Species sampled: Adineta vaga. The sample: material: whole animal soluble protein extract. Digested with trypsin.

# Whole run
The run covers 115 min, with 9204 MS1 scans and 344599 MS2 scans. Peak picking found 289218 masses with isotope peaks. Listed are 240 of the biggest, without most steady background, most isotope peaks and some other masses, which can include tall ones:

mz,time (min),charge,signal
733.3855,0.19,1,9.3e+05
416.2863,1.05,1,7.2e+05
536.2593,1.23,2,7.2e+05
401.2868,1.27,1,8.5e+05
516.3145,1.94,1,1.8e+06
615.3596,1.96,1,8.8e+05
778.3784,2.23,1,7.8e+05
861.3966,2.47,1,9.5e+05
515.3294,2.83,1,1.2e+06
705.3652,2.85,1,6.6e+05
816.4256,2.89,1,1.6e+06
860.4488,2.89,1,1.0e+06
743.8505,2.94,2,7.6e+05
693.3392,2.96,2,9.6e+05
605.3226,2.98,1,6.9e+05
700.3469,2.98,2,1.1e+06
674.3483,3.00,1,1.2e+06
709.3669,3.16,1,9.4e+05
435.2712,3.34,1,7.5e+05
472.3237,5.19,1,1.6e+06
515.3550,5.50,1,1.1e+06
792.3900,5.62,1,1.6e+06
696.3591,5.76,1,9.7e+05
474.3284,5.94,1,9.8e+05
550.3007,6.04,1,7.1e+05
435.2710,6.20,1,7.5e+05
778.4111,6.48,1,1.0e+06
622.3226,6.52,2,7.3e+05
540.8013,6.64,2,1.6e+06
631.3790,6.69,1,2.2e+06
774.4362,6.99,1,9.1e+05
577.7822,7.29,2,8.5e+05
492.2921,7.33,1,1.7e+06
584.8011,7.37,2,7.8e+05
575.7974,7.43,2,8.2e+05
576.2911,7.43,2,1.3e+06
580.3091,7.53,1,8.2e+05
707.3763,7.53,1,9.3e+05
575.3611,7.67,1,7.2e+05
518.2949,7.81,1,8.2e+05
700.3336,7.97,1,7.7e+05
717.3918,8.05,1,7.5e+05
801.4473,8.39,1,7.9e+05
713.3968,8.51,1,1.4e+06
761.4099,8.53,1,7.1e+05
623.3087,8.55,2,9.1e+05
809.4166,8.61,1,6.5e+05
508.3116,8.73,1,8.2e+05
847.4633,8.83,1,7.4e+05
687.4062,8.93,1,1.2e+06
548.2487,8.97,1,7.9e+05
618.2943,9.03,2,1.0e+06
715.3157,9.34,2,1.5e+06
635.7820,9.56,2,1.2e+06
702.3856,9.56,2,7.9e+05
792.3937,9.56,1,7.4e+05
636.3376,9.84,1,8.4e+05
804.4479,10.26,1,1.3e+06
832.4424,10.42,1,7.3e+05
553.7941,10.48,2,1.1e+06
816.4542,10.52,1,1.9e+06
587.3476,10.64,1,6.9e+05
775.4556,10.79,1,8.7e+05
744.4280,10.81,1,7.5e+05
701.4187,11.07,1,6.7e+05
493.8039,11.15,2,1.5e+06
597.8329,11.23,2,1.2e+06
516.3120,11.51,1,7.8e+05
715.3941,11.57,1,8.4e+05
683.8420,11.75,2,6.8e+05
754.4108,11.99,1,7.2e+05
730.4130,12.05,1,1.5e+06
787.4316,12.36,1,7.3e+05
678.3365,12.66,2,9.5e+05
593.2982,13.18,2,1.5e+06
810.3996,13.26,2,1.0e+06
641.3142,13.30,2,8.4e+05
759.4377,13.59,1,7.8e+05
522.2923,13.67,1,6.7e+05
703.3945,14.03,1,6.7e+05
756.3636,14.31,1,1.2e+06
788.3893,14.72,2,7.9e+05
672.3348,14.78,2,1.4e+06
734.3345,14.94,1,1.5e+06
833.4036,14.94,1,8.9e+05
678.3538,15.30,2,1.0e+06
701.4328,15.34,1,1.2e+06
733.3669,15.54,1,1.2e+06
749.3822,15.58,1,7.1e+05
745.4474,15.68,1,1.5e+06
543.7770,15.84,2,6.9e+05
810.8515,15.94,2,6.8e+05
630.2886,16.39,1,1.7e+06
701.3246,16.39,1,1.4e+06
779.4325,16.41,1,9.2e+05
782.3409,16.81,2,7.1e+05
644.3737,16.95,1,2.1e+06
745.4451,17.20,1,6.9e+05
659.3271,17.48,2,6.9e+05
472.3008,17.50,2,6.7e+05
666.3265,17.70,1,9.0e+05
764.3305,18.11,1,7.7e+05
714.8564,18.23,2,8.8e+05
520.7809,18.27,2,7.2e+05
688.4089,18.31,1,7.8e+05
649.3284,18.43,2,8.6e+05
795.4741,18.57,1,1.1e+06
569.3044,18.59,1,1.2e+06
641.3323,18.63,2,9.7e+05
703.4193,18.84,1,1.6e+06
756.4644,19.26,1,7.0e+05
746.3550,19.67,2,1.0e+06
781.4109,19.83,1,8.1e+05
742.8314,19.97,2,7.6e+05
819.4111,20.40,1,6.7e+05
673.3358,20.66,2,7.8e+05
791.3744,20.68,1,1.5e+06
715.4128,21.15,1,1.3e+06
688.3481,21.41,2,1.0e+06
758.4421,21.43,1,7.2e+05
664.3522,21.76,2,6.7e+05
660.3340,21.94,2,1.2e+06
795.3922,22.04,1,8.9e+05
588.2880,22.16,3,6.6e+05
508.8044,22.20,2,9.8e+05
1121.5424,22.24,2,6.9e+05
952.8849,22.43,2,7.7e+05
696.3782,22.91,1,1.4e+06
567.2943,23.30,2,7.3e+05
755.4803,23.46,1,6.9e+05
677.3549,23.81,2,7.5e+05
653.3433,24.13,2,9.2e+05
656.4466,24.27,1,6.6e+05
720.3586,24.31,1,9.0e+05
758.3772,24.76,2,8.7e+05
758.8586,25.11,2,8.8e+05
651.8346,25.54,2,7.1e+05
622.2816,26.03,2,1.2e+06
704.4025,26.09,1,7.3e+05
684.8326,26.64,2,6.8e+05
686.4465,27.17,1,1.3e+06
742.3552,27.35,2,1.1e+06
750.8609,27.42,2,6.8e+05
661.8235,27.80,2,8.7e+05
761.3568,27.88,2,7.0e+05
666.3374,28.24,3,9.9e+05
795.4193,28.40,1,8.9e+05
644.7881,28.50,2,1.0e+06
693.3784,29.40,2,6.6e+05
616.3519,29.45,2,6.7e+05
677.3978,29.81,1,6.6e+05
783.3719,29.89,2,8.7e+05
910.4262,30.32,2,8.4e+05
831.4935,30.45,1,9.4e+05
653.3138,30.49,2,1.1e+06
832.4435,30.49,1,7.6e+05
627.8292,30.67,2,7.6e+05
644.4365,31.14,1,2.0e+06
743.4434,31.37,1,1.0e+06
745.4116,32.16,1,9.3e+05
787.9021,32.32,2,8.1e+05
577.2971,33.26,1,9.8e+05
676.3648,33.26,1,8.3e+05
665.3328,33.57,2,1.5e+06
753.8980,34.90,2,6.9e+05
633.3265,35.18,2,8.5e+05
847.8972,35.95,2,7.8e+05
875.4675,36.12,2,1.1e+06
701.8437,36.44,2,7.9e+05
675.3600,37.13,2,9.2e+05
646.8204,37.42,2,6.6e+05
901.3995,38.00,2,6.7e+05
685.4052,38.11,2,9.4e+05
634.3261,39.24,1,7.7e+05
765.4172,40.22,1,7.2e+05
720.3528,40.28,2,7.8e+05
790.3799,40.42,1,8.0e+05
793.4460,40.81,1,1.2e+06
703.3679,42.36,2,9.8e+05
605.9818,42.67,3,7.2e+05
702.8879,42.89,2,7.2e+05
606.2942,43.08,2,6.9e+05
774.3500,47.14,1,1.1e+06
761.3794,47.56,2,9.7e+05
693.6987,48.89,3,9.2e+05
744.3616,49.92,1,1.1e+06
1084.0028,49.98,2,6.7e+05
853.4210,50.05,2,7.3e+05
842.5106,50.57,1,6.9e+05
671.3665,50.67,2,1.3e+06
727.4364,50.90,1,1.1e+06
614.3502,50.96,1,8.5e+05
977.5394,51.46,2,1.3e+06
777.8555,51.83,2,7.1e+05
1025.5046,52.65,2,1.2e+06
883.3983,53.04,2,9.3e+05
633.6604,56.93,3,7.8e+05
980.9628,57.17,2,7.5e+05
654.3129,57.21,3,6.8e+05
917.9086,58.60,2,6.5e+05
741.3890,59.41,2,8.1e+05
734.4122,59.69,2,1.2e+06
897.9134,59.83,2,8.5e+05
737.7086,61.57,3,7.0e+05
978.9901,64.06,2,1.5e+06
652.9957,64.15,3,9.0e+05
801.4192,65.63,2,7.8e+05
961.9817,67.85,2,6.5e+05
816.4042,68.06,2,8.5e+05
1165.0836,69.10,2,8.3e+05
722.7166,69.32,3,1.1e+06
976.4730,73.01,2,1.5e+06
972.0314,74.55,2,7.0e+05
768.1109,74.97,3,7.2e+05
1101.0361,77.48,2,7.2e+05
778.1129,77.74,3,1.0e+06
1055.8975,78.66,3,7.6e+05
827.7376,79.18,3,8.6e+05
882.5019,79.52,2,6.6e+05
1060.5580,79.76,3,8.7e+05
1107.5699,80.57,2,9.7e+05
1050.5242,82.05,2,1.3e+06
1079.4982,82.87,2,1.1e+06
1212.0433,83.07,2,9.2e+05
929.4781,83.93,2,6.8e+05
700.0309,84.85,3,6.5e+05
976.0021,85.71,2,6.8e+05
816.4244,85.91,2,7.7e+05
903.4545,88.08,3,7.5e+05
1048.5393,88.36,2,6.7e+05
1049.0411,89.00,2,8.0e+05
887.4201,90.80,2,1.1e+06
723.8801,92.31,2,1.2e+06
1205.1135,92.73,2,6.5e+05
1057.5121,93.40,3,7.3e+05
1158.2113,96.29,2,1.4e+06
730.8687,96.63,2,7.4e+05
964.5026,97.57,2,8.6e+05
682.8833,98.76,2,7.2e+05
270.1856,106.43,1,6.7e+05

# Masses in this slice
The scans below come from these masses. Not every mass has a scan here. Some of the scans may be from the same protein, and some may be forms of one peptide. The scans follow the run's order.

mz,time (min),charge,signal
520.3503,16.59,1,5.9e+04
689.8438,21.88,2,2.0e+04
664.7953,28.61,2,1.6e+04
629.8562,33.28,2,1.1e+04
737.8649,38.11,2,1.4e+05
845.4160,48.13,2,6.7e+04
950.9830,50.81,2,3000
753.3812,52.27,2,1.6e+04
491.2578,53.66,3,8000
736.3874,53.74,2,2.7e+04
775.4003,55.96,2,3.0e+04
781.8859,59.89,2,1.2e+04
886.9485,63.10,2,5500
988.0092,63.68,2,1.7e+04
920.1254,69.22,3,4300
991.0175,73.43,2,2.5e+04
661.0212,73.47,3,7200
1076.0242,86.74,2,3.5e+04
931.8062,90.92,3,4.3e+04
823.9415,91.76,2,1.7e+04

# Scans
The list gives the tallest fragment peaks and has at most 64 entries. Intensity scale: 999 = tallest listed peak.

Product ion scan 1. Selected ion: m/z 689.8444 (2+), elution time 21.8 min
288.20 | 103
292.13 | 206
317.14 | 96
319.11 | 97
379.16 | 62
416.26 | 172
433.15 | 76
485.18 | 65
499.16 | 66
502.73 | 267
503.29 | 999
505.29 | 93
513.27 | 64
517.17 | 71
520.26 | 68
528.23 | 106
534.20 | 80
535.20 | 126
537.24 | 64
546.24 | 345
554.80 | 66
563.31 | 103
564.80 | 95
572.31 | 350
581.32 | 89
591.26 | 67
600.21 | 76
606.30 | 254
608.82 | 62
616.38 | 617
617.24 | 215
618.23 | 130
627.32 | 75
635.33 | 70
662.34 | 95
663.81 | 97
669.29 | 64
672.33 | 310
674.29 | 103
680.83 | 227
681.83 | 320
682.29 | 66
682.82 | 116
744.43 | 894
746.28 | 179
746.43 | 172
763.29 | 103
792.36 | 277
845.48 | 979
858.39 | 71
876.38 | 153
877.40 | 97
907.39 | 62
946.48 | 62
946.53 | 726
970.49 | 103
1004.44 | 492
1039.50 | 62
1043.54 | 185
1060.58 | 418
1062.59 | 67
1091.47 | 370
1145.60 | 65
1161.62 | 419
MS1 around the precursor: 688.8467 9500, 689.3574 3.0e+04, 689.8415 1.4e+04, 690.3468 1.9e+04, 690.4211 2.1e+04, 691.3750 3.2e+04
Matched peaks:
* 288.20 = y2
* 416.26 = y3
* 503.29 = y4
* 616.38 = y5
* 744.43 = y6
* 845.48 = y7
* 946.53 = y8
* 1060.58 = y9
* 1161.62 = y10
* 581.32 = y10²⁺
* 319.11 = b3
* 433.15 = b4
* 534.20 = b5
* 763.29 = b7
* 876.38 = b8
* 1091.47 = b10
* 1043.54 = y9-NH3
* 572.31 = y10-H2O²⁺
* 517.17 = b5-NH3
* 617.24 = b6-H2O
* 746.28 = b7-NH3
* 858.39 = b8-H2O
* 680.83 = p-H2O²⁺
* 317.14 = int(TNT)
Putative peptide: GC[+57.0215]TNTTQISQIR (99%)

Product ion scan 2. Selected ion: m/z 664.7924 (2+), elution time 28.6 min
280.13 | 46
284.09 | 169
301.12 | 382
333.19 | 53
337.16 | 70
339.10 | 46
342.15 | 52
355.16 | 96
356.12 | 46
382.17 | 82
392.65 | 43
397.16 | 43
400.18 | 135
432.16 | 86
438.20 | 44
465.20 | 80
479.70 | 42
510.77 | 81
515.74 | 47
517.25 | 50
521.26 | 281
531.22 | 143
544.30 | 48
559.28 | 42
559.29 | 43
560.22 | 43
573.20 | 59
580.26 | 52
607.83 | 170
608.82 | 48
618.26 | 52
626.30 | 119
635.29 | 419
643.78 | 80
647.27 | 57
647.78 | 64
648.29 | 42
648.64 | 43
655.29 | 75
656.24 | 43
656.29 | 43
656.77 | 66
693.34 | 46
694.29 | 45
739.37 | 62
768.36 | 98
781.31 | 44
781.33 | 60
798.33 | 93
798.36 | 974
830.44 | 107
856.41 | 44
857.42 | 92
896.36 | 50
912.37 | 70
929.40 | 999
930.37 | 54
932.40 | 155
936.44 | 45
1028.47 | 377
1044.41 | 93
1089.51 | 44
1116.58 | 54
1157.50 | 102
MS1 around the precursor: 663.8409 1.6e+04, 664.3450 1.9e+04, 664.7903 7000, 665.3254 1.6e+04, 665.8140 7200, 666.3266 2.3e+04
Matched peaks:
* 333.19 = y3
* 521.26 = y5
* 635.29 = y6
* 798.36 = y7
* 929.40 = y8
* 465.20 = y8²⁺
* 1028.47 = y9
* 1157.50 = y10
* 301.12 = b3
* 400.18 = b4
* 531.22 = b5
* 694.29 = b6
* 618.26 = y6-NH3
* 781.33 = y7-NH3
* 912.37 = y8-NH3
* 284.09 = b3-NH3
* 382.17 = b4-H2O
* 656.29 = p-NH3²⁺
Putative peptide: GNEVMYNGMTGR (99%)

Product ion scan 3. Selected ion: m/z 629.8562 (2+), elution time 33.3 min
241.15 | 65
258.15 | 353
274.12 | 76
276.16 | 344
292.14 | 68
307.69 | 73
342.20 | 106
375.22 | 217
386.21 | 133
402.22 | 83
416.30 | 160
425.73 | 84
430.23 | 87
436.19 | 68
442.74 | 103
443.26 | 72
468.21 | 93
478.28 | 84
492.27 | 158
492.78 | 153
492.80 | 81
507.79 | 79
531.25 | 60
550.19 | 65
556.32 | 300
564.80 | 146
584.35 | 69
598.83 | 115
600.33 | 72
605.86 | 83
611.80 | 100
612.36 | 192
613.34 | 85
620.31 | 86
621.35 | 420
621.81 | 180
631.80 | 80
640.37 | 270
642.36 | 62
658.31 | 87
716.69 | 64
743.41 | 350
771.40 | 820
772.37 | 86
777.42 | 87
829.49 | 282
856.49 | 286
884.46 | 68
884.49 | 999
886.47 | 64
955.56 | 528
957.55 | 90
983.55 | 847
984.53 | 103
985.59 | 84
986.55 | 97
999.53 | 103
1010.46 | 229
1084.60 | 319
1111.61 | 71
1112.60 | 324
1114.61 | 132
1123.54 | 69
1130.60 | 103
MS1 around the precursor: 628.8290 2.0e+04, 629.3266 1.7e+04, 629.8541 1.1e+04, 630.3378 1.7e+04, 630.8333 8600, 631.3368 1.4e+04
Matched peaks:
* 276.16 = y2
* 375.22 = y3
* 829.49 = y7
* 985.59 = y8
* 274.12 = b2
* 430.23 = b3
* 640.37 = b5
* 771.40 = b6
* 386.21 = b6²⁺
* 884.49 = b7
* 442.74 = b7²⁺
* 983.55 = b8
* 1112.60 = b9
* 258.15 = y2-H2O
* 564.80 = y9-NH3²⁺
* 402.22 = a3
* 612.36 = a5
* 743.41 = a6
* 856.49 = a7
* 955.56 = a8
* 1084.60 = a9
* 621.35 = p-NH3²⁺
Putative peptide: IC[+57.0215]RPLMIVEK (99%)

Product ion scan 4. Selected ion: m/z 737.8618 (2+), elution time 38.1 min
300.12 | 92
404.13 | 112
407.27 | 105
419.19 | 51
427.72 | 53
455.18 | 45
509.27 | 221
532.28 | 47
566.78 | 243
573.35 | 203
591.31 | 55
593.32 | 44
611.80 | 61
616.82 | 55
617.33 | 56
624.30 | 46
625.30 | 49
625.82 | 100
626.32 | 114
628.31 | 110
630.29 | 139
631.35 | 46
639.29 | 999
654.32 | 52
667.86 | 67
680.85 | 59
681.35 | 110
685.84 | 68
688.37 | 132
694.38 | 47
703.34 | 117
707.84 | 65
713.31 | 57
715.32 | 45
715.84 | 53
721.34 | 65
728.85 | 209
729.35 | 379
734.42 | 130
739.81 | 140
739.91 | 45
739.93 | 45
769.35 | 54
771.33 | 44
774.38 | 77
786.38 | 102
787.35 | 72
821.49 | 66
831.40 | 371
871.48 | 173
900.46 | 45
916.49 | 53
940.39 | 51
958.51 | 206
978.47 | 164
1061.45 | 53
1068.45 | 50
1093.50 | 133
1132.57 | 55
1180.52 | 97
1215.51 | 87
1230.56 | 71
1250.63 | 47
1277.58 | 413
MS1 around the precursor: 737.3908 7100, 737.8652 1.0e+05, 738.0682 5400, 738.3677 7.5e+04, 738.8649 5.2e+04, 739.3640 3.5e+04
Matched peaks:
* 407.27 = y3
* 734.42 = y7
* 871.48 = y8
* 958.51 = y9
* 404.13 = b3
* 940.39 = b9
* 1068.45 = b10
* 1215.51 = b11
* 728.85 = p-H2O²⁺
* 729.35 = p-NH3²⁺
Putative peptide: DC[+57.0215]QISHGAAQFLK (85%); else anything else (15%)
Apparently also in the isolation window: NLDDTIDDERLR, 2+, precursor 737.86. Ions: y4 573.35, y5 688.37, b7 787.35, y7 916.49, y9 1132.57

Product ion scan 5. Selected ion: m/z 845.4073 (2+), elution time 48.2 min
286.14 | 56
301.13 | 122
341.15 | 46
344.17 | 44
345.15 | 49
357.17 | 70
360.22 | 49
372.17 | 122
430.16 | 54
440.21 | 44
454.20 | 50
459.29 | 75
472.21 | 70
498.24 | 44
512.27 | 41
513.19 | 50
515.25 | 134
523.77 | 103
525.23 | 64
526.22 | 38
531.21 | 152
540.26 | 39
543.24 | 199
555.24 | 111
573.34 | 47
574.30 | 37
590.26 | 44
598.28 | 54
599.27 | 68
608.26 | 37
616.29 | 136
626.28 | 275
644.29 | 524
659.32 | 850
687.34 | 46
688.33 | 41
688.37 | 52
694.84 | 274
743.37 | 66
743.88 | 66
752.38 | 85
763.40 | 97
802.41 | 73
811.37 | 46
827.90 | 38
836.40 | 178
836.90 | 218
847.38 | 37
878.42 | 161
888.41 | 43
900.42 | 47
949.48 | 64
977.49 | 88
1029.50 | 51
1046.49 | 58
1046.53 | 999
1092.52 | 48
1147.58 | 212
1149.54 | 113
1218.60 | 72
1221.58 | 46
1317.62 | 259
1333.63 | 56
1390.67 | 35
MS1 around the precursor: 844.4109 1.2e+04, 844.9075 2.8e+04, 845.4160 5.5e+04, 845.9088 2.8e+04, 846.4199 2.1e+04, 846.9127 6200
Matched peaks:
* 360.22 = y3
* 459.29 = y4
* 573.34 = y5
* 688.37 = y6
* 802.41 = y7
* 949.48 = y8
* 1046.53 = y9
* 523.77 = y9²⁺
* 1147.58 = y10
* 574.30 = y10²⁺
* 1218.60 = y11
* 1333.63 = y12
* 1390.67 = y13
* 752.38 = y14²⁺
* 357.17 = b4
* 472.21 = b5
* 543.24 = b6
* 644.29 = b7
* 888.41 = b9
* 1029.50 = y9-NH3
* 515.25 = y9-NH3²⁺
* 743.37 = y14-H2O²⁺
* 454.20 = b5-H2O
* 525.23 = b6-H2O
* 626.28 = b7-H2O
* 616.29 = a7
* 836.40 = p-H2O²⁺
* 836.90 = p-NH3²⁺
* 286.14 = int(IGD)
* 743.88 = y14-H2O²⁺+i
Putative peptide: GEIGDATPFNDNVNVK (99%)

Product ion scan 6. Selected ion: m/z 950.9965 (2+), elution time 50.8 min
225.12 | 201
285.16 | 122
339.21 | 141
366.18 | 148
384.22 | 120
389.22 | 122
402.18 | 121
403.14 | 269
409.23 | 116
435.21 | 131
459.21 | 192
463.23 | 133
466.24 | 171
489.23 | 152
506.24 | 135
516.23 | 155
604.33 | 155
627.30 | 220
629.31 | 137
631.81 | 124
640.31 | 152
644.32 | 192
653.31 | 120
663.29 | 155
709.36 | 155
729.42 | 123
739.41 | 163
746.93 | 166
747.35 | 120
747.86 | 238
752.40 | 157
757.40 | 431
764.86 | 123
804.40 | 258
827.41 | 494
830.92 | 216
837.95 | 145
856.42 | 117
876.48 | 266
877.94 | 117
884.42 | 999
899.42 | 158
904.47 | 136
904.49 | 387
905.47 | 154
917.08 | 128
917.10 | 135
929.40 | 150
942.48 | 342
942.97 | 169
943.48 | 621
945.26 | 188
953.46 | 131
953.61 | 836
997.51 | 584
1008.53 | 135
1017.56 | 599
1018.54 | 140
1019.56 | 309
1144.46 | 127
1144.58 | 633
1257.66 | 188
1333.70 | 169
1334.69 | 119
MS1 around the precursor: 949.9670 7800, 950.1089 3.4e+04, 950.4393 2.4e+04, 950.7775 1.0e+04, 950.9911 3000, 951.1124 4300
Matched peaks:
* 466.24 = y3
* 629.31 = y4
* 827.41 = y6
* 884.42 = y7
* 997.51 = y8
* 1144.58 = y9
* 1257.66 = y10
* 644.32 = b5
* 757.40 = b6
* 904.47 = b7
* 1017.56 = b8
* 764.86 = y12-NH3²⁺
* 877.94 = y14-H2O²⁺
* 339.21 = b3-NH3
* 627.30 = b5-NH3
* 709.36 = b12-H2O²⁺
* 876.48 = a7
* 942.48 = p-NH3²⁺
* 389.22 = int(QIF)
* 402.18 = int(C[+57.0215]QI)
* 905.47 = b7+i
Putative peptide: KLNC[+57.0215]QIFLGPTYYQR (99%)

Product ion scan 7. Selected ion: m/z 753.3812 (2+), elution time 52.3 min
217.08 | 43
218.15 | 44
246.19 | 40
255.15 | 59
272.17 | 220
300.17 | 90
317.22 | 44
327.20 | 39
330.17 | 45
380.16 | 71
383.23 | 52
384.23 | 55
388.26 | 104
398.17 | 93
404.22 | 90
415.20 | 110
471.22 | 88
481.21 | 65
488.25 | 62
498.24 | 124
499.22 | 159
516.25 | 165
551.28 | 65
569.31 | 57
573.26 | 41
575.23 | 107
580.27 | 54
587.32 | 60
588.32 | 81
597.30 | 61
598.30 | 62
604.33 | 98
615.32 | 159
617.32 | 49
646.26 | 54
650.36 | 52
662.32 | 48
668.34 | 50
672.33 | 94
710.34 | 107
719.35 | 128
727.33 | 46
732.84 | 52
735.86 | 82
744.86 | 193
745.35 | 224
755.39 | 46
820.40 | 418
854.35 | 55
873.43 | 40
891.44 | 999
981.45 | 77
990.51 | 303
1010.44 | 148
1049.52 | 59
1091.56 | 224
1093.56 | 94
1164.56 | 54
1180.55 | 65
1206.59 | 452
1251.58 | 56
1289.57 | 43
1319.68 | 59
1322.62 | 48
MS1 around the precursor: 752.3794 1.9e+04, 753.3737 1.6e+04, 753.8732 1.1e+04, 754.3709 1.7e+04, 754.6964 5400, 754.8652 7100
Matched peaks:
* 246.19 = y2
* 317.22 = y3
* 388.26 = y4
* 604.33 = y6
* 719.35 = y7
* 820.40 = y8
* 891.44 = y9
* 990.51 = y10
* 1091.56 = y11
* 1206.59 = y12
* 1319.68 = y13
* 300.17 = b2
* 415.20 = b3
* 516.25 = b4
* 615.32 = b5
* 873.43 = y9-H2O
* 498.24 = b4-H2O
* 597.30 = b5-H2O
* 668.34 = b6-H2O
* 272.17 = a2
* 488.25 = a4
* 587.32 = a5
* 744.86 = p-NH3²⁺
* 217.08 = int(DT)
* 330.17 = int(IDT)
Putative peptide: WIDTVATDSEAAVK (99%)

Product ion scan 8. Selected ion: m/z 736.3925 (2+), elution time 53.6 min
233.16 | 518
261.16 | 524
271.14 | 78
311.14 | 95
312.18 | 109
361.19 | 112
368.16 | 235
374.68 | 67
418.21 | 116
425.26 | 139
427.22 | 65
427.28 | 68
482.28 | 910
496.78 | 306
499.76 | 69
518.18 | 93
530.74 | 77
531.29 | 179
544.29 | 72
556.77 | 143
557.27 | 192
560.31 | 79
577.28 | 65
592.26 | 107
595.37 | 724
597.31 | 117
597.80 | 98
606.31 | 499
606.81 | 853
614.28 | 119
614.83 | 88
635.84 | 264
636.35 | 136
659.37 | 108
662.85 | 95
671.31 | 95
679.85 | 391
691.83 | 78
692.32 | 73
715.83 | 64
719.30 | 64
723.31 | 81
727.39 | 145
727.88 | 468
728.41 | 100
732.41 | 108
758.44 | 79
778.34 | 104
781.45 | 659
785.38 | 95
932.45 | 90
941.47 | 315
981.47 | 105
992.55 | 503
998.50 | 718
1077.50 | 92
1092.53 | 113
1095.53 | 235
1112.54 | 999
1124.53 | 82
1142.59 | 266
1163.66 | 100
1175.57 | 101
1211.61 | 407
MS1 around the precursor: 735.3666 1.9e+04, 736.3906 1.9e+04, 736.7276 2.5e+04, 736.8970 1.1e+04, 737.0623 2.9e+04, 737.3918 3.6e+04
Matched peaks:
* 312.18 = y2
* 425.26 = y3
* 482.28 = y4
* 595.37 = y5
* 781.45 = y6
* 941.47 = y7
* 998.50 = y8
* 499.76 = y8²⁺
* 1112.54 = y9
* 556.77 = y9²⁺
* 1211.61 = y10
* 606.31 = y10²⁺
* 679.85 = y11²⁺
* 261.16 = b2
* 531.29 = b5
* 981.47 = y8-NH3
* 1095.53 = y9-NH3
* 597.80 = y10-NH3²⁺
* 1142.59 = b10-H2O
* 233.16 = a2
* 727.39 = p-H2O²⁺
* 727.88 = p-NH3²⁺
* 271.14 = int(VNG)
* 361.19 = int(FVN)
* 418.21 = int(FVNG)
* 518.18 = int(NGC[+57.0215]W)
* 557.27 = y9²⁺+i
Putative peptide: IFVNGC[+57.0215]WIGIHR (90%)

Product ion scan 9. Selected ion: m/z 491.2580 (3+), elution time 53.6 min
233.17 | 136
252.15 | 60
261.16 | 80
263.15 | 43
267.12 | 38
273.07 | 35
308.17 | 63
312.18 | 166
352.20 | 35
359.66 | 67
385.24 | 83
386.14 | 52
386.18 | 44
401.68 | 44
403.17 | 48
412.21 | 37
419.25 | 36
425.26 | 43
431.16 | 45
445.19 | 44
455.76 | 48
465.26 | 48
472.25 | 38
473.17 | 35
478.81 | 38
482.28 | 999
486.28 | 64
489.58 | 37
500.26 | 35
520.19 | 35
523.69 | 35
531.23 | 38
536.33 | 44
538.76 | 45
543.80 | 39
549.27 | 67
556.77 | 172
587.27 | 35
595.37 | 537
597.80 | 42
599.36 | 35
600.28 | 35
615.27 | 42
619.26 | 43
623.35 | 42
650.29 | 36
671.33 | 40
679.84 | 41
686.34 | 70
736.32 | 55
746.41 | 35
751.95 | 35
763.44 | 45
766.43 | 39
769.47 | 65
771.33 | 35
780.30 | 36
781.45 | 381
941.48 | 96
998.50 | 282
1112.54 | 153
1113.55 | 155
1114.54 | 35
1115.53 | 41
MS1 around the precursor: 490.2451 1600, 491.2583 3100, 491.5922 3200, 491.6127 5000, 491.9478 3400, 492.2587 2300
Same neutral mass as scan 8, at another charge and at about the same time. The peaks in common include that scan's y4, y5, y6, y7, y8, y9, y9²⁺ and y11²⁺.
Matched peaks:
* 312.18 = y2
* 425.26 = y3
* 482.28 = y4
* 595.37 = y5
* 781.45 = y6
* 941.48 = y7
* 998.50 = y8
* 1112.54 = y9
* 556.77 = y9²⁺
* 679.84 = y11²⁺
* 261.16 = b2
* 465.26 = y4-NH3
* 597.80 = y10-NH3²⁺
* 671.33 = y11-NH3²⁺
* 233.17 = a2
* 308.17 = int(GIH)
Putative peptide: IFVNGC[+57.0215]WIGIHR (99%)

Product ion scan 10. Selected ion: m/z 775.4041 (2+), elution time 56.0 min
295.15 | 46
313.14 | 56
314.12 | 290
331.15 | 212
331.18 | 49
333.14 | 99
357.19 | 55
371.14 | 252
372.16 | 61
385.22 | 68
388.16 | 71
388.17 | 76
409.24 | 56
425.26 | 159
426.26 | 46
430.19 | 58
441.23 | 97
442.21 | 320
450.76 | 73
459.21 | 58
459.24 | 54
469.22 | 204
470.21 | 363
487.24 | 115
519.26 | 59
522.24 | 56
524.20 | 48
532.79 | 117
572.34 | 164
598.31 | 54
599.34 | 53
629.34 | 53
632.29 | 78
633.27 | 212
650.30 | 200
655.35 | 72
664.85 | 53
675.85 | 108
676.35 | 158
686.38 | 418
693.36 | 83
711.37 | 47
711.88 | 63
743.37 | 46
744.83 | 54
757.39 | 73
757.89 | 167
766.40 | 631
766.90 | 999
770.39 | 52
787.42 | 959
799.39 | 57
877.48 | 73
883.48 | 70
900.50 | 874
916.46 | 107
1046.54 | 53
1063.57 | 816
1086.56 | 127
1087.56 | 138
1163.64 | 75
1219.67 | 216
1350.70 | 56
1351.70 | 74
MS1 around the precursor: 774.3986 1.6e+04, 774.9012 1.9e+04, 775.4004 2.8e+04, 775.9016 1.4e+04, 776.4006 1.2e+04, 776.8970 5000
Matched peaks:
* 425.26 = y3
* 572.34 = y4
* 686.38 = y5
* 787.42 = y6
* 900.50 = y7
* 450.76 = y7²⁺
* 1063.57 = y8
* 1219.67 = y10
* 1350.70 = y11
* 675.85 = y11²⁺
* 711.37 = y12²⁺
* 331.15 = b3
* 388.16 = b4
* 487.24 = b5
* 650.30 = b6
* 770.39 = y6-NH3
* 883.48 = y7-NH3
* 1046.54 = y8-NH3
* 313.14 = b3-H2O
* 314.12 = b3-NH3
* 371.14 = b4-NH3
* 469.22 = b5-H2O
* 470.21 = b5-NH3
* 632.29 = b6-H2O
* 633.27 = b6-NH3
* 766.40 = p-H2O²⁺
* 766.90 = p-NH3²⁺
* 676.35 = y11²⁺+i
* 711.88 = y12²⁺+i
* 1351.70 = y11+i
Putative peptide: QAMGVYITNFHIR (99%)

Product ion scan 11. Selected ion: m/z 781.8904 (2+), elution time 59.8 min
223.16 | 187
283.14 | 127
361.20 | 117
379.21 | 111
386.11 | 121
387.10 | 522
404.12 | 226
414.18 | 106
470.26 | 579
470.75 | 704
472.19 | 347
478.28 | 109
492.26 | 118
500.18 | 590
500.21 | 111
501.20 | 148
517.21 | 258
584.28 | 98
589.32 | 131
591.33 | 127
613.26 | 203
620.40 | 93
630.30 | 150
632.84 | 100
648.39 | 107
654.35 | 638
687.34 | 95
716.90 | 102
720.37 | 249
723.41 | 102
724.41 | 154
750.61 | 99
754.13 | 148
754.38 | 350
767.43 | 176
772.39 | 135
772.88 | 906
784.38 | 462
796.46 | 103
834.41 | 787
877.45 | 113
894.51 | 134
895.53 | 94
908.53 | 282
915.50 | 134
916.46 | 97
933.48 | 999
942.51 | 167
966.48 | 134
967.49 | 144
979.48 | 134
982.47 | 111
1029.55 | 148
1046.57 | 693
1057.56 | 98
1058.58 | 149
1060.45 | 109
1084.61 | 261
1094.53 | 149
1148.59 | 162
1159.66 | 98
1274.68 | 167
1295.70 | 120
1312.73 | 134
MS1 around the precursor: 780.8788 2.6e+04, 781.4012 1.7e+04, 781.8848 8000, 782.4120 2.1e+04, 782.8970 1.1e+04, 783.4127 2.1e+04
Matched peaks:
* 492.26 = y4
* 591.33 = y5
* 720.37 = y6
* 834.41 = y7
* 933.48 = y8
* 1046.57 = y9
* 1159.66 = y10
* 1274.68 = y11
* 404.12 = b3
* 517.21 = b4
* 630.30 = b5
* 916.46 = y8-NH3
* 1029.55 = y9-NH3
* 386.11 = b3-H2O
* 387.10 = b3-NH3
* 500.18 = b4-NH3
* 613.26 = b5-NH3
* 772.88 = p-H2O²⁺
Putative peptide: QC[+57.0215]DIIVNEVSMVR (99%)

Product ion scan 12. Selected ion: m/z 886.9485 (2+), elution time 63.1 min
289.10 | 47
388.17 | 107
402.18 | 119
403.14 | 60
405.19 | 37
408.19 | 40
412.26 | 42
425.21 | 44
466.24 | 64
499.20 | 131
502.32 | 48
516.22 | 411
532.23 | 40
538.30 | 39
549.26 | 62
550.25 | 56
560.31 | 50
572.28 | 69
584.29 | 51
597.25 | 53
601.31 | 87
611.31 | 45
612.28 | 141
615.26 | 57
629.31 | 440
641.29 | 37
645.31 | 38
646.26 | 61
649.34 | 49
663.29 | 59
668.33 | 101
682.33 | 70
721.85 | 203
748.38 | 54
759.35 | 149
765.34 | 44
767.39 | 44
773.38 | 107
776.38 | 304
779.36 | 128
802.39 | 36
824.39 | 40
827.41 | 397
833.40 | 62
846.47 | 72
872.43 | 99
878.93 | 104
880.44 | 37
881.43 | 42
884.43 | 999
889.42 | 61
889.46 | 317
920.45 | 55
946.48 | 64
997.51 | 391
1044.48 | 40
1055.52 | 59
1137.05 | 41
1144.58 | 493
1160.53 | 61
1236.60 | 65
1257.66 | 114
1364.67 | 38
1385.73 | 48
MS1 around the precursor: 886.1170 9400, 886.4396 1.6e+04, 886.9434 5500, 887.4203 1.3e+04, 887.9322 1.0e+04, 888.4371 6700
Relative to scan 6, this peptide measures about 128.10 Da lighter. The peaks in common include scan 6's y3, y6, y7, y8 and y10. Moved by the same mass: that scan's b5 to 516.22 (b4 here), b6 to 629.31 (b5 here), b7 to 776.38 (b6 here), b8 to 889.46 (b7 here).
Matched peaks:
* 466.24 = y3
* 827.41 = y6
* 884.43 = y7
* 997.51 = y8
* 1257.66 = y10
* 1385.73 = y11
* 773.38 = y12²⁺
* 388.17 = b3
* 516.22 = b4
* 629.31 = b5
* 776.38 = b6
* 889.46 = b7
* 946.48 = b8
* 1144.58 = b10
* 499.20 = b4-NH3
* 612.28 = b5-NH3
* 759.35 = b6-NH3
* 872.43 = b7-NH3
* 601.31 = a5
* 748.38 = a6
* 289.10 = int(C[+57.0215]Q)
* 402.18 = int(C[+57.0215]QI)
* 403.14 = int(NC[+57.0215]Q)
Putative peptide: LNC[+57.0215]QIFLGPTYYQR (99%)

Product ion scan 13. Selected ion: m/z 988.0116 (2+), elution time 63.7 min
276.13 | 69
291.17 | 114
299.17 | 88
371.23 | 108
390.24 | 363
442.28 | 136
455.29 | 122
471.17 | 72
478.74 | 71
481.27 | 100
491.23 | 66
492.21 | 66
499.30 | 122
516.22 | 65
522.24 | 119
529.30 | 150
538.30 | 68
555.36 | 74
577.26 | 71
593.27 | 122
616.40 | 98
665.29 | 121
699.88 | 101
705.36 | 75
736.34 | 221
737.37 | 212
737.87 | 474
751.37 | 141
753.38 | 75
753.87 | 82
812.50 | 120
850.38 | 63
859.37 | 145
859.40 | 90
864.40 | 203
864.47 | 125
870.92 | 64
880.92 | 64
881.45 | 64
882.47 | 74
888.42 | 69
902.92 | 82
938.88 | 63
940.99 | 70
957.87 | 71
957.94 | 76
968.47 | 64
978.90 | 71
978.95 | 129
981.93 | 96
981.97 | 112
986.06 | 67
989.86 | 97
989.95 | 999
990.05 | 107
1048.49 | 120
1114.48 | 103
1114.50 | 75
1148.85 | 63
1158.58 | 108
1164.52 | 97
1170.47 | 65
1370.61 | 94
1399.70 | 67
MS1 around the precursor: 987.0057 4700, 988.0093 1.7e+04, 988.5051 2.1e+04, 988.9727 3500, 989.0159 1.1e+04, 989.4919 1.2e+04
Matched peaks:
* 442.28 = y4
* 529.30 = y5
* 812.50 = y8
* 699.88 = y13²⁺
* 299.17 = b3
* 577.26 = b5
* 705.36 = b6
* 1048.49 = b9
Putative peptide: NAIYDKLDDDGIISPGIR (90%)

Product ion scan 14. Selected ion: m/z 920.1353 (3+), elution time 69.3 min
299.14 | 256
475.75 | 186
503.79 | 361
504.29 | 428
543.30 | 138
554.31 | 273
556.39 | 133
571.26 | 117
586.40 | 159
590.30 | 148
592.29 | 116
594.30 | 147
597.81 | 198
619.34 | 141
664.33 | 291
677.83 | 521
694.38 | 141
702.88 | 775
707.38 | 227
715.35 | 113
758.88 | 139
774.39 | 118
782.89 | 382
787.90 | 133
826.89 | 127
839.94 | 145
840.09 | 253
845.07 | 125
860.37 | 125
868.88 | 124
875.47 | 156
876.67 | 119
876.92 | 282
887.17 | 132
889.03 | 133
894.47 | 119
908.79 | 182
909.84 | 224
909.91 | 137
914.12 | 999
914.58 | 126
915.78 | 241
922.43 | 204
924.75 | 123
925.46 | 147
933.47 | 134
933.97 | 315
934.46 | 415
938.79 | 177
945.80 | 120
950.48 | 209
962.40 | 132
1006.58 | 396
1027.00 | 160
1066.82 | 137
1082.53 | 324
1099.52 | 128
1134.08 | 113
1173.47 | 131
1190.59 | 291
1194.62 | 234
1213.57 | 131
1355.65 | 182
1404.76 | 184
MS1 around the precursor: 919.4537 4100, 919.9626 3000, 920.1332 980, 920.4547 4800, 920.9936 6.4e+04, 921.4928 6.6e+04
Matched peaks:
* 586.40 = y6
* 1006.58 = y10
* 503.79 = y10²⁺
* 554.31 = y11²⁺
* 1404.76 = y14
* 702.88 = y14²⁺
* 782.89 = y15²⁺
* 933.47 = y18²⁺
* 1190.59 = y22²⁺
* 594.30 = b5
* 707.38 = b6
* 950.48 = b8
* 475.75 = b8²⁺
* 1194.62 = b10
* 597.81 = b10²⁺
* 677.83 = b11²⁺
* 876.92 = b15²⁺
* 925.46 = b16²⁺
* 694.38 = y14-NH3²⁺
* 774.39 = y15-NH3²⁺
* 875.47 = b7-H2O
* 914.12 = p-H2O³⁺
* 504.29 = y10²⁺+i
Putative peptide: QLHNTLWGMIC[+57.0215]PAETPEGHAVGLVK (90%)

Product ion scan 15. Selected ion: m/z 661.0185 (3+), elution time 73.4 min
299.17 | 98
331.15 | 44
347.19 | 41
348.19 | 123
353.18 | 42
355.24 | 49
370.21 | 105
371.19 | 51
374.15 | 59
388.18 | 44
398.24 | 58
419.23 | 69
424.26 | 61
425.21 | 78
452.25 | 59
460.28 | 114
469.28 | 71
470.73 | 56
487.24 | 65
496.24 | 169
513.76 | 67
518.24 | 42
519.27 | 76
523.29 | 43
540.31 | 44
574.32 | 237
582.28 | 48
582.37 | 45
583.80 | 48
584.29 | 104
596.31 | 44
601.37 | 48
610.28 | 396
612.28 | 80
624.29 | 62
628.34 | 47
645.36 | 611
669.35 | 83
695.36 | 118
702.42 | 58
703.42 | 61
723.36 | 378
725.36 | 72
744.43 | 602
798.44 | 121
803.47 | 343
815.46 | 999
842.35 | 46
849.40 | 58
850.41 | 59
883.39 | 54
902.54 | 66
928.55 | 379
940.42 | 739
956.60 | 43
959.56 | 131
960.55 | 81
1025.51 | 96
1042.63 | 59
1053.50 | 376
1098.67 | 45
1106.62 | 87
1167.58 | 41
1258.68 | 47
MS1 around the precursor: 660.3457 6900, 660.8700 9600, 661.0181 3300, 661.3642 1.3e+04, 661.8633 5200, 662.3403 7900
Matched peaks:
* 347.19 = y3
* 460.28 = y4
* 574.32 = y5
* 645.36 = y6
* 744.43 = y7
* 815.46 = y8
* 928.55 = y9
* 1258.68 = y12
* 496.24 = b4
* 610.28 = b5
* 723.36 = b6
* 883.39 = b7
* 940.42 = b8
* 1053.50 = b9
* 798.44 = y8-NH3
* 353.18 = b6-H2O²⁺
* 695.36 = b13-H2O²⁺
* 1025.51 = a9
* 299.17 = int(ANL)
* 331.15 = int(IC[+57.0215]G)
* 355.24 = int(GLLA)
* 370.21 = int(ANLA)
* 374.15 = int(VC[+57.0215]N)
* 487.24 = int(VC[+57.0215]NI)
Putative peptide: VHVC[+57.0215]NIC[+57.0215]GLLAVANLAEK (99%)

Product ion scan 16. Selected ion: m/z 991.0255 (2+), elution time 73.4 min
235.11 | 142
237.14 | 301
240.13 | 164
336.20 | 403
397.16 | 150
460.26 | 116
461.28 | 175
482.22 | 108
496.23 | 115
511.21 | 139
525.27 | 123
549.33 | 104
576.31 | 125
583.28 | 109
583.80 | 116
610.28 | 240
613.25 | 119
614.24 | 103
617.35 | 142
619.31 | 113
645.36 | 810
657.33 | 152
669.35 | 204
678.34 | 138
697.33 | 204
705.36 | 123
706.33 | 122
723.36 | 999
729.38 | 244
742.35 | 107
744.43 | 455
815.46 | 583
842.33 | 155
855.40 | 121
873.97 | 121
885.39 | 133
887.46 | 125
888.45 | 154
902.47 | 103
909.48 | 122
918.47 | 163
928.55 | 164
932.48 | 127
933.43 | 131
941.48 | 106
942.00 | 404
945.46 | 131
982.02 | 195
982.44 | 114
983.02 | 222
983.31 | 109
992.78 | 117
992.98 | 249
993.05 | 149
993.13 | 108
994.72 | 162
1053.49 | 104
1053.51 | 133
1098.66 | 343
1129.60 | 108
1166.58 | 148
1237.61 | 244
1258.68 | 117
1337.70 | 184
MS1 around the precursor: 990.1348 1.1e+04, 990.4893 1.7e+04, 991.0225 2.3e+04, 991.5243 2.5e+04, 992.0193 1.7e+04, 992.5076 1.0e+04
Same neutral mass as scan 15, in a different charge state and at about the same time. Recurring here: scan 15's b5, b6, b9, y6, y7, y8, y9 and y12.
Matched peaks:
* 645.36 = y6
* 744.43 = y7
* 815.46 = y8
* 928.55 = y9
* 1098.66 = y11
* 1258.68 = y12
* 941.48 = y17²⁺
* 237.14 = b2
* 336.20 = b3
* 496.23 = b4
* 610.28 = b5
* 723.36 = b6
* 1053.49 = b9
* 1166.58 = b10
* 583.80 = b10²⁺
* 1237.61 = b11
* 619.31 = b11²⁺
* 932.48 = y17-H2O²⁺
* 705.36 = b6-H2O
* 706.33 = b6-NH3
* 982.02 = p-H2O²⁺
* 397.16 = int(HVC[+57.0215])
* 511.21 = int(HVC[+57.0215]N)
Putative peptide: VHVC[+57.0215]NIC[+57.0215]GLLAVANLAEK (99%)

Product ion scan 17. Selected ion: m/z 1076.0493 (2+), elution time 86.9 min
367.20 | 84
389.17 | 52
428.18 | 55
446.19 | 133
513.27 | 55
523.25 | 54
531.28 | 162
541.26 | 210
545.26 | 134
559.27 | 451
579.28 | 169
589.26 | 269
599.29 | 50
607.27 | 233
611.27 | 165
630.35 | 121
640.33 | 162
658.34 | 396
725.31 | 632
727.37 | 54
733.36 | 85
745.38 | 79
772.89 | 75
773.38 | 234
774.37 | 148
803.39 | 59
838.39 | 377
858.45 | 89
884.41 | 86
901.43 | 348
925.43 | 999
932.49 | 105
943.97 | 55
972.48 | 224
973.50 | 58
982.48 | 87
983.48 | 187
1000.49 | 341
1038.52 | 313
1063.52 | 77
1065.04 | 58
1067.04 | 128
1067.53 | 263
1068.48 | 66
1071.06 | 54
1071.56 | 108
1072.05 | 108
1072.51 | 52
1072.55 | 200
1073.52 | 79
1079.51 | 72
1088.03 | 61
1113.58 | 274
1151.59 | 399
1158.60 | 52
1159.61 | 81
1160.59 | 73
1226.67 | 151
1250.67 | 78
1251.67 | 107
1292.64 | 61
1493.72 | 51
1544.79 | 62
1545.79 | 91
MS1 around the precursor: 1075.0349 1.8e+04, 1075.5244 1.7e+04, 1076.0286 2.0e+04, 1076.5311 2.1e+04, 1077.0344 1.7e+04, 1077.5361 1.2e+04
Matched peaks:
* 367.20 = y3
* 611.27 = y5
* 725.31 = y6
* 838.39 = y7
* 925.43 = y8
* 1038.52 = y9
* 1151.59 = y10
* 1250.67 = y11
* 932.49 = y17²⁺
* 389.17 = b4
* 446.19 = b5
* 559.27 = b6
* 658.34 = b7
* 773.38 = b8
* 901.43 = b9
* 1000.49 = b10
* 1113.58 = b11
* 1226.67 = b12
* 428.18 = b5-H2O
* 541.26 = b6-H2O
* 640.33 = b7-H2O
* 884.41 = b9-NH3
* 982.48 = b10-H2O
* 531.28 = a6
* 630.35 = a7
* 1067.04 = p-H2O²⁺
* 1067.53 = p-NH3²⁺
* 1251.67 = y11+i
Putative peptide: ASETGIVDQVLLSINDEGYK (99%)

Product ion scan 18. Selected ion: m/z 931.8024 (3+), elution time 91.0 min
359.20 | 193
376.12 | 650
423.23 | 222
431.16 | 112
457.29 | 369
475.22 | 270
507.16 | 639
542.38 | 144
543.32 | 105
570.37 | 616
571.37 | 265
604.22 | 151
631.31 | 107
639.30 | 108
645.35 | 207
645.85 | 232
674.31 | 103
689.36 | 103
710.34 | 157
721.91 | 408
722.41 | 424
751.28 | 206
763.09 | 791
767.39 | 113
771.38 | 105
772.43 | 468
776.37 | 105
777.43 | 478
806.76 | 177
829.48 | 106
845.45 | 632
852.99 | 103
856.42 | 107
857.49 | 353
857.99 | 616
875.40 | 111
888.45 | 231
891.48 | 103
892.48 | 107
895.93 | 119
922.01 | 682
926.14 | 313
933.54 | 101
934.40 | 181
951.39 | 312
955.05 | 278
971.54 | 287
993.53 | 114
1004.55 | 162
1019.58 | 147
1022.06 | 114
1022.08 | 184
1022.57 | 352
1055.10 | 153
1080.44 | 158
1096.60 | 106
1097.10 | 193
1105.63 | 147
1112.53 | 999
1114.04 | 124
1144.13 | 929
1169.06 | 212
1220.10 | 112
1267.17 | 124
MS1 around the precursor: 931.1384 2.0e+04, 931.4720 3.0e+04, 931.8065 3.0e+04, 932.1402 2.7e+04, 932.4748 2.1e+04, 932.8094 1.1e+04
Matched peaks: none made
Putative peptide: unidentified

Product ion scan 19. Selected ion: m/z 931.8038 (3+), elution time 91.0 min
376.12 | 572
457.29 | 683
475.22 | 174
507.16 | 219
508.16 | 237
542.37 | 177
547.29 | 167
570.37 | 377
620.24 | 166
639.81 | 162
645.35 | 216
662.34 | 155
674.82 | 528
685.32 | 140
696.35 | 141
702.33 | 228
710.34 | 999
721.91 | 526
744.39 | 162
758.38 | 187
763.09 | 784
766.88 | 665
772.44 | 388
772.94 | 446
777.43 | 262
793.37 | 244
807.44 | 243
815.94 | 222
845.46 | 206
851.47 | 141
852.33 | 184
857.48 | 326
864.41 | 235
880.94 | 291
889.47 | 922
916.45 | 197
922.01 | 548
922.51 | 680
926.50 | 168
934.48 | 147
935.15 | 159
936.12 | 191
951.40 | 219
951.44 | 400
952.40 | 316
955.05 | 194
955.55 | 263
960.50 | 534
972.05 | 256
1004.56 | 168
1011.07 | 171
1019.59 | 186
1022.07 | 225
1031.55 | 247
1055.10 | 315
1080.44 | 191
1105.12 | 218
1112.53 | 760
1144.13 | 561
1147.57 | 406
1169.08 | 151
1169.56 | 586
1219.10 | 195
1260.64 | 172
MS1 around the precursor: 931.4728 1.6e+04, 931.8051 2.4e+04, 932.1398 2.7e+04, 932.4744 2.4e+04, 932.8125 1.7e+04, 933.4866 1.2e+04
Matched peaks: none made
Putative peptide: no reliable match

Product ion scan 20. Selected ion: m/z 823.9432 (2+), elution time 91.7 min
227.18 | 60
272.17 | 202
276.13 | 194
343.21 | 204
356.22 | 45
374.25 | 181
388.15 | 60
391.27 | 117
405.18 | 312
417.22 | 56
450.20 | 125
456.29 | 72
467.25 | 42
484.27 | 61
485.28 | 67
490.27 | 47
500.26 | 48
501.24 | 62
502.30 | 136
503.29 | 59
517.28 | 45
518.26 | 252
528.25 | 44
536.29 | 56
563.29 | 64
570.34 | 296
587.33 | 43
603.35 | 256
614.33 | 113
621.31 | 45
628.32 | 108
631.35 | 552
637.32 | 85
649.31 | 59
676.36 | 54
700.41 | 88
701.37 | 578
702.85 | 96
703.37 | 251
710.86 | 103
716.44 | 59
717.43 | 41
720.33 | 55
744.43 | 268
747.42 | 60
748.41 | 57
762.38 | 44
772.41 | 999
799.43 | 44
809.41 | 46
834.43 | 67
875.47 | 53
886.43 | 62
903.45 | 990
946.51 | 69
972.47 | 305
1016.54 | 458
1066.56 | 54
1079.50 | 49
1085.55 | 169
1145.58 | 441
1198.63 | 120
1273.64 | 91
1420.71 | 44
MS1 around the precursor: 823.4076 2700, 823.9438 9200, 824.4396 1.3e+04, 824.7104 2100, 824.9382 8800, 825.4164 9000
Matched peaks:
* 272.17 = y2
* 343.21 = y3
* 456.29 = y4
* 570.34 = y5
* 701.37 = y6
* 772.41 = y7
* 903.45 = y8
* 1016.54 = y9
* 1145.58 = y10
* 1273.64 = y11
* 637.32 = y11²⁺
* 1420.71 = y12
* 710.86 = y12²⁺
* 227.18 = b2
* 374.25 = b3
* 502.30 = b4
* 631.35 = b5
* 744.43 = b6
* 875.47 = b7
* 946.51 = b8
* 886.43 = y8-NH3
* 500.26 = y9-NH3²⁺
* 628.32 = y11-H2O²⁺
* 485.28 = b4-NH3
* 614.33 = b5-NH3
* 603.35 = a5
* 716.44 = a6
* 276.13 = int(FQ)
* 405.18 = int(FQE)
* 518.26 = int(LFQE)
Putative peptide: LLFQELMAMNIAPR (99%)
Apparently also in the isolation window: SSGFALIYDTLDFAK, 2+, precursor 824.42. Ions: b5 450.20, y7 809.41, y8 972.47, y9 1085.55

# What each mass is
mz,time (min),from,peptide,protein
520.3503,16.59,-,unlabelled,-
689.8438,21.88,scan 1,GC[+57.0215]TNTTQISQIR,DNA-directed RNA polymerase subunit beta (A0A814AAW6)
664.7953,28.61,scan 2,GNEVMYNGMTGR,DNA-directed RNA polymerase subunit beta (A0A814AAW6)
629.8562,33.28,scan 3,IC[+57.0215]RPLMIVEK,DNA-directed RNA polymerase subunit beta (A0A814AAW6)
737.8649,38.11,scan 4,DC[+57.0215]QISHGAAQFLK,DNA-directed RNA polymerase subunit beta (A0A814AAW6)
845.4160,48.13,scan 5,GEIGDATPFNDNVNVK,DNA-directed RNA polymerase subunit beta (A0A814AAW6)
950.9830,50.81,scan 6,KLNC[+57.0215]QIFLGPTYYQR,DNA-directed RNA polymerase subunit beta (A0A814AAW6)
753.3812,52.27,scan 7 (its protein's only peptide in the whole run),WIDTVATDSEAAVK,Uncharacterized protein (A0A818J0J1) (rests on one peptide)
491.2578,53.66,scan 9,IFVNGC[+57.0215]WIGIHR,DNA-directed RNA polymerase subunit beta (A0A814AAW6)
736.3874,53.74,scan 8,IFVNGC[+57.0215]WIGIHR,DNA-directed RNA polymerase subunit beta (A0A814AAW6)
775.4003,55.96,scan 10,QAMGVYITNFHIR,DNA-directed RNA polymerase subunit beta (A0A814AAW6)
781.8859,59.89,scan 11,QC[+57.0215]DIIVNEVSMVR,DNA-directed RNA polymerase subunit beta (A0A814AAW6)
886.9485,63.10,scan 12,LNC[+57.0215]QIFLGPTYYQR,DNA-directed RNA polymerase subunit beta (A0A814AAW6)
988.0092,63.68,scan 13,NAIYDKLDDDGIISPGIR,DNA-directed RNA polymerase subunit beta (A0A814AAW6)
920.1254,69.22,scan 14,QLHNTLWGMIC[+57.0215]PAETPEGHAVGLVK,DNA-directed RNA polymerase subunit beta (A0A814AAW6)
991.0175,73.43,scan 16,VHVC[+57.0215]NIC[+57.0215]GLLAVANLAEK,DNA-directed RNA polymerase subunit beta (A0A814AAW6)
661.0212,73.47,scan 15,VHVC[+57.0215]NIC[+57.0215]GLLAVANLAEK,DNA-directed RNA polymerase subunit beta (A0A814AAW6)
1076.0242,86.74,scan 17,ASETGIVDQVLLSINDEGYK,DNA-directed RNA polymerase subunit beta (A0A814AAW6)
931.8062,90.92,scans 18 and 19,unlabelled,-
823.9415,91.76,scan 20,LLFQELMAMNIAPR,DNA-directed RNA polymerase subunit beta (A0A814AAW6)

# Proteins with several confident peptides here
- Scans 1, 2, 3, 4, 5, 6, 8, 9, 10, 11, 12, 13, 14, 15, 16, 17 and 20: 15 peptides of DNA-directed RNA polymerase subunit beta (BJG266_LOCUS27788, A0A814AAW6, Adineta steineri). These scans cover residues 499-523, 566-577, 592-604, 620-629, 730-742, 841-858, 897-916, 993-1008, 1023-1049, 1091-1103, 1115-1132, 1138-1149 and 1156-1169 of its 1173 residues.